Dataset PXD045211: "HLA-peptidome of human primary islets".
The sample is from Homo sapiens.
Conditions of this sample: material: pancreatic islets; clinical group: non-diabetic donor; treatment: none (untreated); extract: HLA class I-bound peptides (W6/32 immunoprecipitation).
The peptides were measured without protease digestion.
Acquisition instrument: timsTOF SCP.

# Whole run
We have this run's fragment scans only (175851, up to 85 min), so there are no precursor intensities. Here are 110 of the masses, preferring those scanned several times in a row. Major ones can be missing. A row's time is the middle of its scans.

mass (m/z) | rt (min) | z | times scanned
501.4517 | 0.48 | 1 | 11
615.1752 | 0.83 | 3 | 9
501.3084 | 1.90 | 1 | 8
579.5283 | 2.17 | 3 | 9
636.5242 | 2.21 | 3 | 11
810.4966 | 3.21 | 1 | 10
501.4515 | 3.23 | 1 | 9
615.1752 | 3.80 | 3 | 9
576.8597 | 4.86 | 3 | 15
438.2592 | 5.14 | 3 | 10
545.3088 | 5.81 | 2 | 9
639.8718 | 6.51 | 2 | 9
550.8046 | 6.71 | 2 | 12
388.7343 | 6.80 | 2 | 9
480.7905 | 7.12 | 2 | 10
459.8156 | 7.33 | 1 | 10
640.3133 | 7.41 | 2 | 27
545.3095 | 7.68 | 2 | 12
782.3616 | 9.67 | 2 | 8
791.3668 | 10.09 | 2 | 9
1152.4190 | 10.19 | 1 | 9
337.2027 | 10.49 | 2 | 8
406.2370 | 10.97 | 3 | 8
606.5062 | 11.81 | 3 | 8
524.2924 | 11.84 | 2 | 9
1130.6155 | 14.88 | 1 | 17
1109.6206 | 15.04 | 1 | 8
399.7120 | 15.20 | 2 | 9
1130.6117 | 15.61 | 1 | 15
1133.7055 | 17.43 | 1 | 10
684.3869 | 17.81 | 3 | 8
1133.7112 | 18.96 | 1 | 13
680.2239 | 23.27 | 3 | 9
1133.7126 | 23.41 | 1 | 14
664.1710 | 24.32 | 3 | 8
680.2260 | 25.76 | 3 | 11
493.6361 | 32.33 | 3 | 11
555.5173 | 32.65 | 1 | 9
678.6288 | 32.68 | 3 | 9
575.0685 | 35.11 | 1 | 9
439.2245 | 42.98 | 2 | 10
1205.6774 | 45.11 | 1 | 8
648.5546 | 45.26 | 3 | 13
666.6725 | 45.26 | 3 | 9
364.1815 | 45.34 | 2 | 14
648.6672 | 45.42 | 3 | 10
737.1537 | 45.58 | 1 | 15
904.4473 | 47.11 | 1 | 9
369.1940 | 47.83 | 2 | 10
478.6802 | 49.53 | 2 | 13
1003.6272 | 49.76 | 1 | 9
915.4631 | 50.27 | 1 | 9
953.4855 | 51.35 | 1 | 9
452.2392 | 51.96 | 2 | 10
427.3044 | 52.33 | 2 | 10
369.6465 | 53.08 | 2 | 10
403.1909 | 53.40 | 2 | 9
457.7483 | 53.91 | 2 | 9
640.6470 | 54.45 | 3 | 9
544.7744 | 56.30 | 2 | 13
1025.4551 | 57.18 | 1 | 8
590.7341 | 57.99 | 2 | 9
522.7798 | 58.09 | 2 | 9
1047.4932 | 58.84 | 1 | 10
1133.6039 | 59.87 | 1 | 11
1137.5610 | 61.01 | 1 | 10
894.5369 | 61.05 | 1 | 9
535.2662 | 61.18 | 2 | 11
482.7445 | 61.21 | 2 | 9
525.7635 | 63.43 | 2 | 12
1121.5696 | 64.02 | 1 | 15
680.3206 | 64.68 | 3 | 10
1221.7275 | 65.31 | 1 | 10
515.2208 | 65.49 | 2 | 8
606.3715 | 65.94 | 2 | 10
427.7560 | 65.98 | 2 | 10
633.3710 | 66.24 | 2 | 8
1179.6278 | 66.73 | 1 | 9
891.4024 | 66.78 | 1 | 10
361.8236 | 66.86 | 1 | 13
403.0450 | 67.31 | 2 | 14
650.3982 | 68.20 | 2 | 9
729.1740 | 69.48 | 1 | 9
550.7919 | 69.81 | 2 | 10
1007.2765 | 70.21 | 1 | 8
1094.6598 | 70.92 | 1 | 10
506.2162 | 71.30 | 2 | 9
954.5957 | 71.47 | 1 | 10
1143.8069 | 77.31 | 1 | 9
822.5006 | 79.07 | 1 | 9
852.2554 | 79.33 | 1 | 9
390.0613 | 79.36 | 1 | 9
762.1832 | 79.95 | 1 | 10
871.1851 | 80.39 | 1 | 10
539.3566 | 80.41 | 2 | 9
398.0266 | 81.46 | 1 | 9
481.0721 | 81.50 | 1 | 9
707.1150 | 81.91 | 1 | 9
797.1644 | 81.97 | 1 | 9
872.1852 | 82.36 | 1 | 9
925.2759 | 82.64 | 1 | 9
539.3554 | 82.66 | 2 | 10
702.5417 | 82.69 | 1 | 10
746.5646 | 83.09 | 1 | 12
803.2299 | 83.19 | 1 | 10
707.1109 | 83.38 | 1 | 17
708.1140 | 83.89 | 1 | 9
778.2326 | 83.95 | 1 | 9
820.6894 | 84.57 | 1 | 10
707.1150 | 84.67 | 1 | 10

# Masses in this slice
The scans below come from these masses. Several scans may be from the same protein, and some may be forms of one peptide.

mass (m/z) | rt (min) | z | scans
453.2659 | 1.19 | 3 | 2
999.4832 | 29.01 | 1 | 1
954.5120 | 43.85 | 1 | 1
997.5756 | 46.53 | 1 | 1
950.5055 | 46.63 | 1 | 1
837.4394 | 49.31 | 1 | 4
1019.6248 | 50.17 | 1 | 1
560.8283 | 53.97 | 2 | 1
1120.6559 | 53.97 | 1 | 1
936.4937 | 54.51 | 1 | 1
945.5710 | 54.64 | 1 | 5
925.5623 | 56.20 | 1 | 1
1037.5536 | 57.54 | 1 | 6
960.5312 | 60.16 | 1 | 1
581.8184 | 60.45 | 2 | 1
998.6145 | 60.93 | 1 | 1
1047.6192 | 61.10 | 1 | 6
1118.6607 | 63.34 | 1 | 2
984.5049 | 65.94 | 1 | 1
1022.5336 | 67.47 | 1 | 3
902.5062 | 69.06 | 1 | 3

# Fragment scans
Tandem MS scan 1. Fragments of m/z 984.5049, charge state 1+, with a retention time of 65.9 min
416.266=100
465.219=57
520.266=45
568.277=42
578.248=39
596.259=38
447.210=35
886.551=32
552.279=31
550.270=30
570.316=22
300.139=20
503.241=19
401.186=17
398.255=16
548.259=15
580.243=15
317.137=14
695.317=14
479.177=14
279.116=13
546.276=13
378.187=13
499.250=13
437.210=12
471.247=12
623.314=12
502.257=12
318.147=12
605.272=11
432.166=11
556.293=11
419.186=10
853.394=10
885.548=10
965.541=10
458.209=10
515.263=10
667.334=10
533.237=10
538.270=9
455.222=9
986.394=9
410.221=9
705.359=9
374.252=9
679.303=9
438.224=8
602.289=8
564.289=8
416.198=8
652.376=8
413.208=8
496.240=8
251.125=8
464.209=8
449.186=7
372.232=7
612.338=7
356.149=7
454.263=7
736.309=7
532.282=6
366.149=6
Fragment assignments:
520.266	y5
279.116	b2
378.187	b3
465.219	b4
596.259	b5
695.317	b6
853.394	b8
502.257	y5-H2O
447.210	b4-H2O
578.248	b5-H2O
251.125	a2
667.334	a6
300.139	MVS-H2O internal
318.147	MVS internal
449.186	MVSM internal
Best candidate: FMVSMVTGL
Probability: 99%
From: Mitofusin-2 (MFN2, O95140)

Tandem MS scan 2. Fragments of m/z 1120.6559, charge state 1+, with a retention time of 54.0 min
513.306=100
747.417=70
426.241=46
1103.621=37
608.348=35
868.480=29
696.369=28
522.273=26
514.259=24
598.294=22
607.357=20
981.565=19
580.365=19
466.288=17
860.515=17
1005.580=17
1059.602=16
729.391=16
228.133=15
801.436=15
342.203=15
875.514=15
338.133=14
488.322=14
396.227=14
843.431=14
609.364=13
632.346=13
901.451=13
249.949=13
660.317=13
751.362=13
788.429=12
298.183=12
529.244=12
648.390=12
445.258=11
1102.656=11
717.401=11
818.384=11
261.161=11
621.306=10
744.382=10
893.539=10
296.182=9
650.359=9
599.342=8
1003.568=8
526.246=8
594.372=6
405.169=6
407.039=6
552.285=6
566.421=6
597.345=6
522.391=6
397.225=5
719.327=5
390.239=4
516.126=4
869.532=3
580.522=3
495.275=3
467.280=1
Fragment assignments:
513.306	y5
650.359	y6
747.417	y7
860.515	y8
261.161	b2
608.348	b5
875.514	b8
1003.568	b9
228.133	y2-H2O
580.365	a5
1102.656	p-H2O
1103.621	p-NH3
396.227	PGLQ internal
445.258	LPHP internal
397.225	PGLQ internal isotope
Best candidate: FLLPHPGLQV
Probability: 99%
From: Atlastin-3 (ATL3, Q6DD88)

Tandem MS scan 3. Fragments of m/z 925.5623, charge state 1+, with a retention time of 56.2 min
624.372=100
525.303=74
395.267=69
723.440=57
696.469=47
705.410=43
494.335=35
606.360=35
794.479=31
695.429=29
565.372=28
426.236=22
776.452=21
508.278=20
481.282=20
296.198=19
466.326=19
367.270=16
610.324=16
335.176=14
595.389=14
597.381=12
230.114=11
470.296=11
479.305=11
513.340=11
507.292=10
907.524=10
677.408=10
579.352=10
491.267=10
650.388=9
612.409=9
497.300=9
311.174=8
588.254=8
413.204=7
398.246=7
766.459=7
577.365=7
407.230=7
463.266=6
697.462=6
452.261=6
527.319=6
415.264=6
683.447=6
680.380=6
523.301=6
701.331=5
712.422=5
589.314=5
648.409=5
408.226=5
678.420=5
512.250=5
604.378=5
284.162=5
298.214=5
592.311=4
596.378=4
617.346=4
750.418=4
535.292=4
Fragment assignments:
696.469	y7
230.114	b2
426.236	b4
525.303	b5
624.372	b6
723.440	b7
794.479	b8
408.226	b4-H2O
507.292	b5-H2O
508.278	b5-NH3
606.360	b6-H2O
398.246	a4
596.378	a6
296.198	PVV internal
298.214	VVV internal
395.267	PVVV internal
494.335	PVVVV internal
565.372	PVVVVA internal
697.462	y7 isotope
Best candidate: TQPVVVVAI
Probability: 90%
From: Guanylate-binding protein 7 (GBP7, Q8N8V2) (or a close relative)

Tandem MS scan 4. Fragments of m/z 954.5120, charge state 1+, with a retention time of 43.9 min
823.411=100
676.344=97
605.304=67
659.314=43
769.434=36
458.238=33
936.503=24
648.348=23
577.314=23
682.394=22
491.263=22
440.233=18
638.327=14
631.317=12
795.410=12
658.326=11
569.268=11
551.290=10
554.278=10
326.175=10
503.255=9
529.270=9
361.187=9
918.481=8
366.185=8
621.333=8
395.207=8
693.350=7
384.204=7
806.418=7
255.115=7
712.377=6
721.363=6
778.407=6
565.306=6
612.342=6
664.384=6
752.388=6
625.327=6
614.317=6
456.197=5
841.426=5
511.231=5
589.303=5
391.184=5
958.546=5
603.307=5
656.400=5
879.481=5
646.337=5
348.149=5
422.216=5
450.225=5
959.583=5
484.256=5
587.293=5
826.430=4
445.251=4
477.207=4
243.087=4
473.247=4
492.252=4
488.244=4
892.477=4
Fragment assignments:
682.394	y6
769.434	y7
458.238	b5
605.304	b6
676.344	b7
823.411	b8
752.388	y7-NH3
879.481	y8-H2O
440.233	b5-H2O
587.293	b6-H2O
658.326	b7-H2O
659.314	b7-NH3
577.314	a6
648.348	a7
795.410	a8
936.503	p-H2O
366.185	FAF internal
Best candidate: GQSKGFAFI
Probability: 99%
From: Eukaryotic translation initiation factor 3 subunit G (EIF3G, O75821)

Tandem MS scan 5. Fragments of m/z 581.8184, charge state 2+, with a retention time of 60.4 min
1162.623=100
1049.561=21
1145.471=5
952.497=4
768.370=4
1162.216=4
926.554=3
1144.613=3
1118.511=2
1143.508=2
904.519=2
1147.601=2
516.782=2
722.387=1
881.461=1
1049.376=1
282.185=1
Fragment assignments:
768.370	y6
881.461	y7
952.497	y8
1049.561	y9
282.185	b3
926.554	b8
1162.623	p
Best candidate: LPALFRDISM
Probability: 90%
Alternative assignments: LPAIYLMENV (confidence 5%)
From: Proline-, glutamic acid- and leucine-rich protein 1 (PELP1, Q8IZL8)

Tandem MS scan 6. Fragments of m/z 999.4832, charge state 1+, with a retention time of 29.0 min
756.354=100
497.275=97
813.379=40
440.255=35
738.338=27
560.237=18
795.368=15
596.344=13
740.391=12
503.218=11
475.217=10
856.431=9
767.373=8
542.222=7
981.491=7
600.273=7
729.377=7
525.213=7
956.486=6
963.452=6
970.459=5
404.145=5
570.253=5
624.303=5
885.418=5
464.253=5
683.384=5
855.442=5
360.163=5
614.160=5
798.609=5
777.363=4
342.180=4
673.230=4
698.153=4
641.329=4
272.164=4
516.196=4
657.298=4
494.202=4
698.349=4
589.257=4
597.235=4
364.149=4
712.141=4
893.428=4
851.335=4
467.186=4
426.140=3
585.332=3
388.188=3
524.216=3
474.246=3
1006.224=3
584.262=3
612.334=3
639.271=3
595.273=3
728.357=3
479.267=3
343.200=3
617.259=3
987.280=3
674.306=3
Fragment assignments:
343.200	y4
440.255	y5
497.275	y6
596.344	y7
683.384	y8
740.391	y9
855.442	y10
404.145	b5
503.218	b6
560.237	b7
657.298	b8
756.354	b9
813.379	b10
542.222	b7-H2O
639.271	b8-H2O
738.338	b9-H2O
795.368	b10-H2O
475.217	a6
728.357	a9
981.491	p-H2O
Best candidate: GSDGSVGPVGPA
Probability: 99%
From: Collagen alpha-2(I) chain (COL1A2, P08123)

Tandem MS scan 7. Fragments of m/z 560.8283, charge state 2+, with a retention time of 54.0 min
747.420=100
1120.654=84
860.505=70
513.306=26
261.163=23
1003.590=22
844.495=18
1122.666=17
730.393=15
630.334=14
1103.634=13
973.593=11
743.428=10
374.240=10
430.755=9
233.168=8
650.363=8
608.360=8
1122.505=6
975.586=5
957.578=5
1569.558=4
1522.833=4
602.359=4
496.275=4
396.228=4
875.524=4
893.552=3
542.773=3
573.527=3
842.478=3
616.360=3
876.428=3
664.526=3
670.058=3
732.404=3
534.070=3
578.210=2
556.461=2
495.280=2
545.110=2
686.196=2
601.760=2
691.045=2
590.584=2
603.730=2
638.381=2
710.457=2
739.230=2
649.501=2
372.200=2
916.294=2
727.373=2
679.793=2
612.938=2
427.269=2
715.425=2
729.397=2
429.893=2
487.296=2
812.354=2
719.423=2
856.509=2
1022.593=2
The same neutral mass as scan 2, at another charge and at about the same time. Recurring here: scan 2's b2, b5, b8, b9, y5, y6, y7 and y8.
Fragment assignments:
513.306	y5
650.363	y6
747.420	y7
860.505	y8
430.755	y8++
973.593	y9
487.296	y9++
261.163	b2
374.240	b3
608.360	b5
875.524	b8
1003.590	b9
496.275	y5-NH3
730.393	y7-NH3
233.168	a2
975.586	a9
1120.654	p
396.228	PGLQ internal
630.334	PHPGLQ internal
Best candidate: FLLPHPGLQV
Probability: 99%
From: Atlastin-3 (ATL3, Q6DD88)

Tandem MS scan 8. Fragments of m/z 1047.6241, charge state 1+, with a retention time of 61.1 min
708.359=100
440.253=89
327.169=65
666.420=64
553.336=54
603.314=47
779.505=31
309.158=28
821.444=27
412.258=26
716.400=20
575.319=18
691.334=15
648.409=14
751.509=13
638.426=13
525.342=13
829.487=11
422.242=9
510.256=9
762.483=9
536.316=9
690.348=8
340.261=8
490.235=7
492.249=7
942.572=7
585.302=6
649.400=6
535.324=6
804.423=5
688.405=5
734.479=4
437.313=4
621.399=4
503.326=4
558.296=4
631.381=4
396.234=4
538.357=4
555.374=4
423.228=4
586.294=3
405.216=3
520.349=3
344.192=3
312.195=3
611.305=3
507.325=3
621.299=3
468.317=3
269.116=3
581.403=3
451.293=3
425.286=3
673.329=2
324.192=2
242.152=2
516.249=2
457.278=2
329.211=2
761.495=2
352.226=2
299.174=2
Fragment assignments:
269.116	y2
510.256	y4
611.305	y5
708.359	y6
821.444	y7
340.261	b3
437.313	b4
538.357	b5
666.420	b6
779.505	b7
942.572	b8
492.249	y4-H2O
690.348	y6-H2O
691.334	y6-NH3
804.423	y7-NH3
520.349	b5-H2O
648.409	b6-H2O
649.400	b6-NH3
761.495	b7-H2O
762.483	b7-NH3
638.426	a6
751.509	a7
309.158	PTQ-H2O internal
312.195	LPT internal
327.169	PTQ internal
405.216	QIY internal
440.253	LPTQ internal
603.314	PTQIY internal
Best candidate: LLLPTQIYS
Probability: 99%
From: Signal transducer CD24 (CD24, P25063)

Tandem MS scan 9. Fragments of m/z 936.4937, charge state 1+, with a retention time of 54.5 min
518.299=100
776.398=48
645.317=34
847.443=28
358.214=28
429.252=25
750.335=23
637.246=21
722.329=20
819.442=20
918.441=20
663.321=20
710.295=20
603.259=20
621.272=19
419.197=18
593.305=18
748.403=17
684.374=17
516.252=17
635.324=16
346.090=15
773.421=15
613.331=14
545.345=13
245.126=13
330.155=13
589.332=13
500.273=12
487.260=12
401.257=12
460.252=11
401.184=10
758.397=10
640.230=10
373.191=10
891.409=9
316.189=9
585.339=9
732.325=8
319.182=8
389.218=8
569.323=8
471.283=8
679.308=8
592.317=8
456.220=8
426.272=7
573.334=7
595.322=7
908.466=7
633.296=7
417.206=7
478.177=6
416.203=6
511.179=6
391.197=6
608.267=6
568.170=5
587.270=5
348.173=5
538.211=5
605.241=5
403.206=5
Fragment assignments:
518.299	y5
589.332	y6
773.421	y8
419.197	b4
516.252	b5
663.321	b6
776.398	b7
847.443	b8
401.184	b4-H2O
645.317	b6-H2O
758.397	b7-H2O
391.197	a4
635.324	a6
748.403	a7
819.442	a8
358.214	PFL internal
403.206	SAPF internal
429.252	APFL internal
613.331	PSAPFL internal
Best candidate: YPSAPFLAA
Probability: 99%
From: Phospholipase ABHD3 (ABHD3, Q8WU67)

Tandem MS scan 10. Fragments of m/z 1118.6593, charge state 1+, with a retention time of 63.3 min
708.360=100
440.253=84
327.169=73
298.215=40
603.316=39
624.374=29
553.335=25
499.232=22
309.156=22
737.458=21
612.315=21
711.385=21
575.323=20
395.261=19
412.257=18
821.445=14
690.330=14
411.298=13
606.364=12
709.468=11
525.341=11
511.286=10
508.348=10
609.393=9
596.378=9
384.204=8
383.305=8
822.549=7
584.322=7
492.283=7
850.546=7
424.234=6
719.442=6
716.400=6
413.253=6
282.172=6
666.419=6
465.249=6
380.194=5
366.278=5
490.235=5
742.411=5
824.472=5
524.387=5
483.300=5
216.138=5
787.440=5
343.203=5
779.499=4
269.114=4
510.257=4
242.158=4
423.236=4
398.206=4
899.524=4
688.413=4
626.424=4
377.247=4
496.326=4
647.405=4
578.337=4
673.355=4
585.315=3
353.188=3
Compared with scan 8, this peptide measures about 71.04 Da heavier. The peaks in common include scan 8's y2, y4, y6 and y7. Shifted by that mass: that scan's b3 to 411.298 (b4 here), b4 to 508.348 (b5 here), b5 to 609.393 (b6 here), b6 to 737.458 (b7 here), b7 to 850.546 (b8 here).
Fragment assignments:
269.114	y2
510.257	y4
708.360	y6
821.445	y7
298.215	b3
411.298	b4
508.348	b5
609.393	b6
737.458	b7
850.546	b8
719.442	b7-H2O
383.305	a4
709.468	a7
822.549	a8
309.156	PTQ-H2O internal
327.169	PTQ internal
343.203	TQI internal
440.253	LPTQ internal
603.316	PTQIY internal
Best candidate: ALLLPTQIYS
Probability: 99%
From: Signal transducer CD24 (CD24, P25063)
Likely also present: FVHDLVLYL, 1+, precursor 1118.64. Ions: b3 384.204, b4 499.232, b5 612.315, b6 711.385, b7 824.472

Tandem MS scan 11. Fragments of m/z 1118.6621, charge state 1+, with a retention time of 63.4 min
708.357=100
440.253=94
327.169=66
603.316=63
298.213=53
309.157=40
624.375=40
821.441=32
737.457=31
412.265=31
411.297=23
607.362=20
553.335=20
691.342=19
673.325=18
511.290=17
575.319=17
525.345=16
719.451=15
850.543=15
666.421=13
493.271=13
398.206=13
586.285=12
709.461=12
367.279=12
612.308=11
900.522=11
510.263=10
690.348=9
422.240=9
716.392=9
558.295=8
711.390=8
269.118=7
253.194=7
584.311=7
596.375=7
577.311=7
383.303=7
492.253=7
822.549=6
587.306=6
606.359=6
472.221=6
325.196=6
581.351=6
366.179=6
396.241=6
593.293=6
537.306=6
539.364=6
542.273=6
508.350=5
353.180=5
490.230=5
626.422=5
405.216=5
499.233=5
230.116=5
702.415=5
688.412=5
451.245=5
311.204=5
The same precursor as scan 10 and at about the same time. Shared peaks include that scan's b3, b4, b5, b7, b8, y6 and y7.
Fragment assignments:
708.357	y6
821.441	y7
298.213	b3
411.297	b4
508.350	b5
737.457	b7
850.543	b8
492.253	y4-H2O
593.293	y5-H2O
690.348	y6-H2O
719.451	b7-H2O
383.303	a4
709.461	a7
822.549	a8
309.157	PTQ-H2O internal
327.169	PTQ internal
405.216	QIY internal
440.253	LPTQ internal
603.316	PTQIY internal
Best candidate: ALLLPTQIYS
Probability: 99%
From: Signal transducer CD24 (CD24, P25063)

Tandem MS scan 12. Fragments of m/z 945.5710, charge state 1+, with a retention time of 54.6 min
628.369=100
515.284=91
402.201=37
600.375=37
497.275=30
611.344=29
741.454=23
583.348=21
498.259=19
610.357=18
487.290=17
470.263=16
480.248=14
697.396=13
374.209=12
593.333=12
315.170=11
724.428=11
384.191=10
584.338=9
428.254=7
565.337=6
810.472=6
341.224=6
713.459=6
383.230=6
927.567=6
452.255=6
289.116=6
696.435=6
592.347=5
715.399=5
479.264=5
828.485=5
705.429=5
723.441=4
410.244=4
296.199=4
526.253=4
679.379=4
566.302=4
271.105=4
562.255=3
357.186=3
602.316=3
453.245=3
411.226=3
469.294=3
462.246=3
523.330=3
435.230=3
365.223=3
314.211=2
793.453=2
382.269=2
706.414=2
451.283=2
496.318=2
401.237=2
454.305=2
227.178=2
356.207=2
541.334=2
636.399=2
Fragment assignments:
227.178	b2
314.211	b3
401.237	b4
515.284	b5
628.369	b6
741.454	b7
828.485	b8
383.230	b4-H2O
497.275	b5-H2O
498.259	b5-NH3
610.357	b6-H2O
611.344	b6-NH3
723.441	b7-H2O
724.428	b7-NH3
810.472	b8-H2O
487.290	a5
600.375	a6
713.459	a7
271.105	SSN-H2O internal
289.116	SSN internal
315.170	SNI internal
341.224	NII internal
402.201	LSSN internal
428.254	SNII internal
Best candidate: ILSSNIISV
Probability: 99%
From: Choline transporter-like protein 4 (SLC44A4, Q53GD3)

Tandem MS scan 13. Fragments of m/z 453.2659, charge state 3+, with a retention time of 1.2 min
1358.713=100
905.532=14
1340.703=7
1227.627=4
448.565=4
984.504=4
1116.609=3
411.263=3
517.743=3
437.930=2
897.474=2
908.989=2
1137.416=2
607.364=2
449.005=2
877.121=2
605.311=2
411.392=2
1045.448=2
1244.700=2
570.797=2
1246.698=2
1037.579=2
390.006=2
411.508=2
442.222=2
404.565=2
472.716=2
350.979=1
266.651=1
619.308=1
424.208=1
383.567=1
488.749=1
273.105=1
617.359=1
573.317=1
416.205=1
Fragment assignments: none
Best candidate: no reliable match

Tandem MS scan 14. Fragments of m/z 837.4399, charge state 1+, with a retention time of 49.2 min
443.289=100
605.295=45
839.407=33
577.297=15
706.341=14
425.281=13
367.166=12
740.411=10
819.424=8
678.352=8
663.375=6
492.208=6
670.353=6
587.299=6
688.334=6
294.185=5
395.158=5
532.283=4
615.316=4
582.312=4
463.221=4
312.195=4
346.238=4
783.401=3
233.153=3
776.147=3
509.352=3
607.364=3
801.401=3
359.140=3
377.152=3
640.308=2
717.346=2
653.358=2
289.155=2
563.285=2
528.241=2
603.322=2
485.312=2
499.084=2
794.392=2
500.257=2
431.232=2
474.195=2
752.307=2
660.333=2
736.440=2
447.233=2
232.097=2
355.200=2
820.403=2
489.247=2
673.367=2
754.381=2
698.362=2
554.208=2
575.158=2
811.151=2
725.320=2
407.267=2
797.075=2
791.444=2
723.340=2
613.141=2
Fragment assignments:
233.153	y2
346.238	y3
443.289	y4
663.375	y6
232.097	b3
395.158	b4
492.208	b5
605.295	b6
706.341	b7
425.281	y4-H2O
377.152	b4-H2O
474.195	b5-H2O
587.299	b6-H2O
688.334	b7-H2O
367.166	a4
577.297	a6
678.352	a7
819.424	p-H2O
820.403	p-NH3
294.185	PLT-H2O internal
312.195	PLT internal
431.232	GYPL internal
Best candidate: SSGYPLTI
Probability: 75%
Alternative assignments: GYSSPLTL (confidence 25%)
From: Heterogeneous nuclear ribonucleoprotein U-like protein 1 (HNRNPUL1, Q9BUJ2), if the peptide is right

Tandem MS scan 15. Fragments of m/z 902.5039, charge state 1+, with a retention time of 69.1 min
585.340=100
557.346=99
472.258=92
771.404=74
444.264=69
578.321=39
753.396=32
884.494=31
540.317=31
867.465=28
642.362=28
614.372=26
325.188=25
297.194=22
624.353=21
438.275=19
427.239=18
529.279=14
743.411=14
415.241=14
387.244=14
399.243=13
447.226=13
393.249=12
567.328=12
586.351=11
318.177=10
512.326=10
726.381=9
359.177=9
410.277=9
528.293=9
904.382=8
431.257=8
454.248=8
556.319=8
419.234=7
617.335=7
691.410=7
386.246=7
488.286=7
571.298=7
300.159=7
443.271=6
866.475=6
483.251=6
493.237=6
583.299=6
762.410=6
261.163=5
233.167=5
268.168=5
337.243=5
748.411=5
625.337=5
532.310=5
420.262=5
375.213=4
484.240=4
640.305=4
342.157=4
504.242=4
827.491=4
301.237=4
Fragment assignments:
431.257	y4
578.321	y5
691.410	y6
325.188	b4
472.258	b5
585.340	b6
642.362	b7
771.404	b8
300.159	y3-H2O
454.248	b5-H2O
567.328	b6-H2O
624.353	b7-H2O
753.396	b8-H2O
297.194	a4
444.264	a5
557.346	a6
614.372	a7
743.411	a8
884.494	p-H2O
233.167	LF-CO internal
261.163	LF internal
268.168	PGL internal
318.177	GLF internal
415.241	PGLF internal
447.226	FLGE internal
586.351	b6 isotope
Best candidate: GPGLFLGEL
Probability: 98%
From: Immunity-related GTPase family Q protein (IRGQ, Q8WZA9)

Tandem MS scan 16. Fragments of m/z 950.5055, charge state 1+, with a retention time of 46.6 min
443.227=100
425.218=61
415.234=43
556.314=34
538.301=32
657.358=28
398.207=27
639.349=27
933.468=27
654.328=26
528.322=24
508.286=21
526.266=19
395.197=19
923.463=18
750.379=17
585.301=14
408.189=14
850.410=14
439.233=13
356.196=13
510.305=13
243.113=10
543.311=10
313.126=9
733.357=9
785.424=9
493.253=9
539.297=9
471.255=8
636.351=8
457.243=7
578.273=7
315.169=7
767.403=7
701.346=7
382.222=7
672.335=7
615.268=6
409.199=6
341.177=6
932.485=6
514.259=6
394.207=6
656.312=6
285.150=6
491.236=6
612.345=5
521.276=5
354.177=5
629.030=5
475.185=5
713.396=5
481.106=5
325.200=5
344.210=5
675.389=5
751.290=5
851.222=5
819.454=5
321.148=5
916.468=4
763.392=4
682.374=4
Fragment assignments:
395.197	y3
508.286	y4
636.351	y6
750.379	y7
315.169	b3
443.227	b5
556.314	b6
657.358	b7
785.424	b8
733.357	y7-NH3
354.177	b4-H2O
425.218	b5-H2O
538.301	b6-H2O
539.297	b6-NH3
639.349	b7-H2O
767.403	b8-H2O
415.234	a5
528.322	a6
932.485	p-H2O
933.468	p-NH3
243.113	NGA internal
356.196	INGA internal
Best candidate: SINGAITQF
Probability: 99%
From: Zinc finger protein RFP (TRIM27, P14373)

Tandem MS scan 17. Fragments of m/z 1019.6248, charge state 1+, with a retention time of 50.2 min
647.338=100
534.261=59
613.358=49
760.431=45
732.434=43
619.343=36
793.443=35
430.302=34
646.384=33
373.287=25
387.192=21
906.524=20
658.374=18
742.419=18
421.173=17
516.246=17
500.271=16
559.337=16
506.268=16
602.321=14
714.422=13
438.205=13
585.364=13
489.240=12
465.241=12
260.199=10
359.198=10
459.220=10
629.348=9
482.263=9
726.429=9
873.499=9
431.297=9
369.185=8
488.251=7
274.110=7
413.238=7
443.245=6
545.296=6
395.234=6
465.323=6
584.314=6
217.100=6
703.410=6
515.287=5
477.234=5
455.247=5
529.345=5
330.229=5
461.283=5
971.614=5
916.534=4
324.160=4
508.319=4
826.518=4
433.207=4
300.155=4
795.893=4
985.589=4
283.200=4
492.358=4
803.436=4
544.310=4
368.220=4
Fragment assignments:
260.199	y2
373.287	y3
430.302	y4
559.337	y5
646.384	y6
793.443	y7
906.524	y8
461.283	b4
647.338	b6
760.431	b7
873.499	b8
629.348	b6-H2O
742.419	b7-H2O
619.343	a6
732.434	a7
300.155	EGL internal
387.192	SEGL internal
413.238	EGLI internal
421.173	FSEG internal
477.234	LFSE internal
Best candidate: ILFSEGLIK
Probability: 95%
From: Exosome RNA helicase MTR4 (MTREX, P42285)

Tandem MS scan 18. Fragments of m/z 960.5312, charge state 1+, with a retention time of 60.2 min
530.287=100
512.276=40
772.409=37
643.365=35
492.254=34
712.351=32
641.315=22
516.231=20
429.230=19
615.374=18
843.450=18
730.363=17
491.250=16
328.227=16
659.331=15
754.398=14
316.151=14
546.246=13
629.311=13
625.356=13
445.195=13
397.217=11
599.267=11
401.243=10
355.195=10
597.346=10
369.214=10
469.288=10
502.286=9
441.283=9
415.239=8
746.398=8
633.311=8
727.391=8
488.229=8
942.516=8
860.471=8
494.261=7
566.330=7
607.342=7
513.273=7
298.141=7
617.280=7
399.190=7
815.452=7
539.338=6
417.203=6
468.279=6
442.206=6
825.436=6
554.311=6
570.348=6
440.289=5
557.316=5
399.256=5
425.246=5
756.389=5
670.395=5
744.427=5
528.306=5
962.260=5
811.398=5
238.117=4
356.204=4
Fragment assignments:
316.151	b3
417.203	b4
530.287	b5
643.365	b6
772.409	b7
843.450	b8
399.190	b4-H2O
512.276	b5-H2O
625.356	b6-H2O
754.398	b7-H2O
825.436	b8-H2O
502.286	a5
615.374	a6
744.427	a7
815.452	a8
942.516	p-H2O
328.227	TLL internal
513.273	b5-H2O isotope
Best candidate: SLDTLLEAV
Probability: 70%
Alternative assignments: TLISDIEAV (confidence 20%)

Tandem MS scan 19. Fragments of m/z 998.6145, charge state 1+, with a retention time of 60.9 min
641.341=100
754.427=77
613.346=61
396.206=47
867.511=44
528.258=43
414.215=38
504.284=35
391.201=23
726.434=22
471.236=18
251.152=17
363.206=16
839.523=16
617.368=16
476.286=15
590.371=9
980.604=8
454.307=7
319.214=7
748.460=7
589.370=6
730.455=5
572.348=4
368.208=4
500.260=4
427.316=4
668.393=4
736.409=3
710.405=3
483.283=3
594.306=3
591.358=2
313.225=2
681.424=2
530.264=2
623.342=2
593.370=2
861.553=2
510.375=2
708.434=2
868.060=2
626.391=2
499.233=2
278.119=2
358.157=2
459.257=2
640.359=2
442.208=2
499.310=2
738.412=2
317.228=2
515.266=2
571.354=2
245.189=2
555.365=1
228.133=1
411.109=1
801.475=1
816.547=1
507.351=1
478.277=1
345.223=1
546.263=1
Fragment assignments:
245.189	y2
748.460	y7
861.553	y8
251.152	b2
414.215	b3
471.236	b4
528.258	b5
641.341	b6
754.427	b7
867.511	b8
736.409	b7-H2O
500.260	a5
613.346	a6
726.434	a7
839.523	a8
980.604	p-H2O
228.133	GGI internal
278.119	YGG internal
391.201	LYGG internal
Best candidate: HLYGGIILL
Probability: 99%
From: Protein ABHD13 (ABHD13, Q7L211)

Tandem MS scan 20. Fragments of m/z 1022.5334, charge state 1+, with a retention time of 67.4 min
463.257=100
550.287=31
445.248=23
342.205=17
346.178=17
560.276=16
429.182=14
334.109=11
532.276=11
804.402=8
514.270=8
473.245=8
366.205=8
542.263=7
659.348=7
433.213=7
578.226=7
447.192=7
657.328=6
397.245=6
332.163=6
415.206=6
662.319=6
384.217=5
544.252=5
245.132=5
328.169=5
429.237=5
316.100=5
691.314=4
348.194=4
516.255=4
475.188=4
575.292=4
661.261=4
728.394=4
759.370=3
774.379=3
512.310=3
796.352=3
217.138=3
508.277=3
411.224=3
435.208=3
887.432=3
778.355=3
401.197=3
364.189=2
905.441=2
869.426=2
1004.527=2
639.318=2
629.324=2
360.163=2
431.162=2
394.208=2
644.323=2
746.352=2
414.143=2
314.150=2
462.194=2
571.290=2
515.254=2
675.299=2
Fragment assignments:
366.205	y3
463.257	y4
550.287	y5
796.352	y7
342.205	b3
473.245	b4
560.276	b5
657.328	b6
804.402	b7
905.441	b8
348.194	y3-H2O
445.248	y4-H2O
532.276	y5-H2O
778.355	y7-H2O
542.263	b5-H2O
639.318	b6-H2O
887.432	b8-H2O
1004.527	p-H2O
217.138	PF-CO internal
245.132	PF internal
314.150	SPF-H2O internal
316.100	DMS-H2O internal
328.169	PFT-H2O internal
332.163	SPF internal
334.109	DMS internal
346.178	PFT internal
360.163	LDM internal
431.162	DMSP internal
433.213	SPFT internal
447.192	LDMS internal
Best candidate: ILDMSPFTV
Probability: 99%
From: H(+)/Cl(-) exchange transporter 3 (CLCN3, P51790)

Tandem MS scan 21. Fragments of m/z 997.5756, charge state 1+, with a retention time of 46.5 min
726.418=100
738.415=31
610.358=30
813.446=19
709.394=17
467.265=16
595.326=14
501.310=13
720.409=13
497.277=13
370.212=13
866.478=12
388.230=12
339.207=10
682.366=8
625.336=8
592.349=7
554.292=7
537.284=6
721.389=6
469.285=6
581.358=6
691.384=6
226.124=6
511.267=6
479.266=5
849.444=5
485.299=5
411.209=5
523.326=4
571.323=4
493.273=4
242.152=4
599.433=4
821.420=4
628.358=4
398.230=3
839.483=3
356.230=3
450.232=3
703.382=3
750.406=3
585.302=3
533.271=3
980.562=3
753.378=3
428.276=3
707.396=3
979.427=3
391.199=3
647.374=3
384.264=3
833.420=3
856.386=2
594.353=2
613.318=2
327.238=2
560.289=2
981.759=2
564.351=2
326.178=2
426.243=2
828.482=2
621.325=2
Fragment assignments:
388.230	y3
501.310	y4
726.418	y6
813.446	y7
497.277	b5
610.358	b6
738.415	b7
866.478	b8
242.152	y2-H2O
370.212	y3-H2O
709.394	y6-NH3
479.266	b5-H2O
592.349	b6-H2O
720.409	b7-H2O
721.389	b7-NH3
849.444	b8-NH3
469.285	a5
980.562	p-NH3
226.124	PQ internal
339.207	PQL internal
426.243	LSPQ internal
467.265	PQLQ internal
595.326	PQLQQ internal
Best candidate: ALSPQLQQL
Probability: 99%
From: Proline-, glutamic acid- and leucine-rich protein 1 (PELP1, Q8IZL8)

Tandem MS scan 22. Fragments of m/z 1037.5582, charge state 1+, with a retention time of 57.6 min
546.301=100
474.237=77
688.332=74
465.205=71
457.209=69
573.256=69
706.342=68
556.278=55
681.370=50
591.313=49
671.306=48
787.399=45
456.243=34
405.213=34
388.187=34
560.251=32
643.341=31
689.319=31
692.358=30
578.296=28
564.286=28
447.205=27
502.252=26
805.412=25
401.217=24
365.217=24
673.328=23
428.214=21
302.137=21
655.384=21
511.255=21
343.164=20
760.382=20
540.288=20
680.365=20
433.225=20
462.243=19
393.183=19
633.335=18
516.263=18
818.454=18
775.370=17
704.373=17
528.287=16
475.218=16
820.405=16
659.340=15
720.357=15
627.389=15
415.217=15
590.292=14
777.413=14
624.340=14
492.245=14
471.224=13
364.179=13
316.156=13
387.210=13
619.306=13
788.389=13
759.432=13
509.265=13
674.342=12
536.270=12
Fragment assignments:
633.335	y6
405.213	b3
492.245	b4
591.313	b5
706.342	b6
805.412	b7
474.237	b4-H2O
475.218	b4-NH3
688.332	b6-H2O
689.319	b6-NH3
787.399	b7-H2O
788.389	b7-NH3
777.413	a7
302.137	SVD internal
415.217	VDVT internal
465.205	YSVD internal
Best candidate: QLYSVDVTL
Probability: 99%
From: Zinc finger protein RFP (TRIM27, P14373)

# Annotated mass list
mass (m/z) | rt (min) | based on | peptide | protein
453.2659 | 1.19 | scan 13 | unknown | -
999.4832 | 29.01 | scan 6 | GSDGSVGPVGPA | COL1A2
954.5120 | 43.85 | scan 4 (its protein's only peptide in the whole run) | GQSKGFAFI | EIF3G (rests on one peptide)
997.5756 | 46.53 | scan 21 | ALSPQLQQL | PELP1
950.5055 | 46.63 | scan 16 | SINGAITQF | TRIM27
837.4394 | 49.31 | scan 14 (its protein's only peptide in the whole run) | SSGYPLTI (uncertain) | HNRNPUL1, if the peptide is right (rests on one peptide)
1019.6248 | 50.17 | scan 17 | ILFSEGLIK | MTREX
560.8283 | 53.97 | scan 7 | FLLPHPGLQV | ATL3
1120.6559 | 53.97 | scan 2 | FLLPHPGLQV | ATL3
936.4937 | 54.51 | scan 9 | YPSAPFLAA | ABHD3
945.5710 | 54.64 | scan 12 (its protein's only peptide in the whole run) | ILSSNIISV | SLC44A4 (rests on one peptide)
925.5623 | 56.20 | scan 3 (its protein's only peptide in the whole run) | TQPVVVVAI | GBP7 (or a close relative) (rests on one peptide)
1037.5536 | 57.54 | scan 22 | QLYSVDVTL | TRIM27
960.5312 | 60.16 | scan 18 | SLDTLLEAV (uncertain) | -
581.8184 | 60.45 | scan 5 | LPALFRDISM | PELP1
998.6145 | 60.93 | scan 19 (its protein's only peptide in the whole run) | HLYGGIILL | ABHD13 (rests on one peptide)
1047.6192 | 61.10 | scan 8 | LLLPTQIYS | CD24
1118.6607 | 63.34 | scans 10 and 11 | ALLLPTQIYS | CD24
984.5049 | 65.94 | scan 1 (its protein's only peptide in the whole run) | FMVSMVTGL | MFN2 (rests on one peptide)
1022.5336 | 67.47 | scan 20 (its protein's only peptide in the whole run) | ILDMSPFTV | CLCN3 (rests on one peptide)
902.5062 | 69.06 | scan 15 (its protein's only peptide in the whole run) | GPGLFLGEL | IRGQ (rests on one peptide)

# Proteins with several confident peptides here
- Scans 5 and 21: 2 peptides of Proline-, glutamic acid- and leucine-rich protein 1 (PELP1, Q8IZL8). These scans cover residues 165-174 and 227-235 of its 1130 residues.
- Scans 8, 10 and 11: 2 peptides of Signal transducer CD24 (CD24, P25063). These scans cover residues 17-26 of its 80 residues.
- Scans 16 and 22: 2 peptides of Zinc finger protein RFP (TRIM27, P14373). These scans cover residues 214-222 and 312-320 of its 513 residues.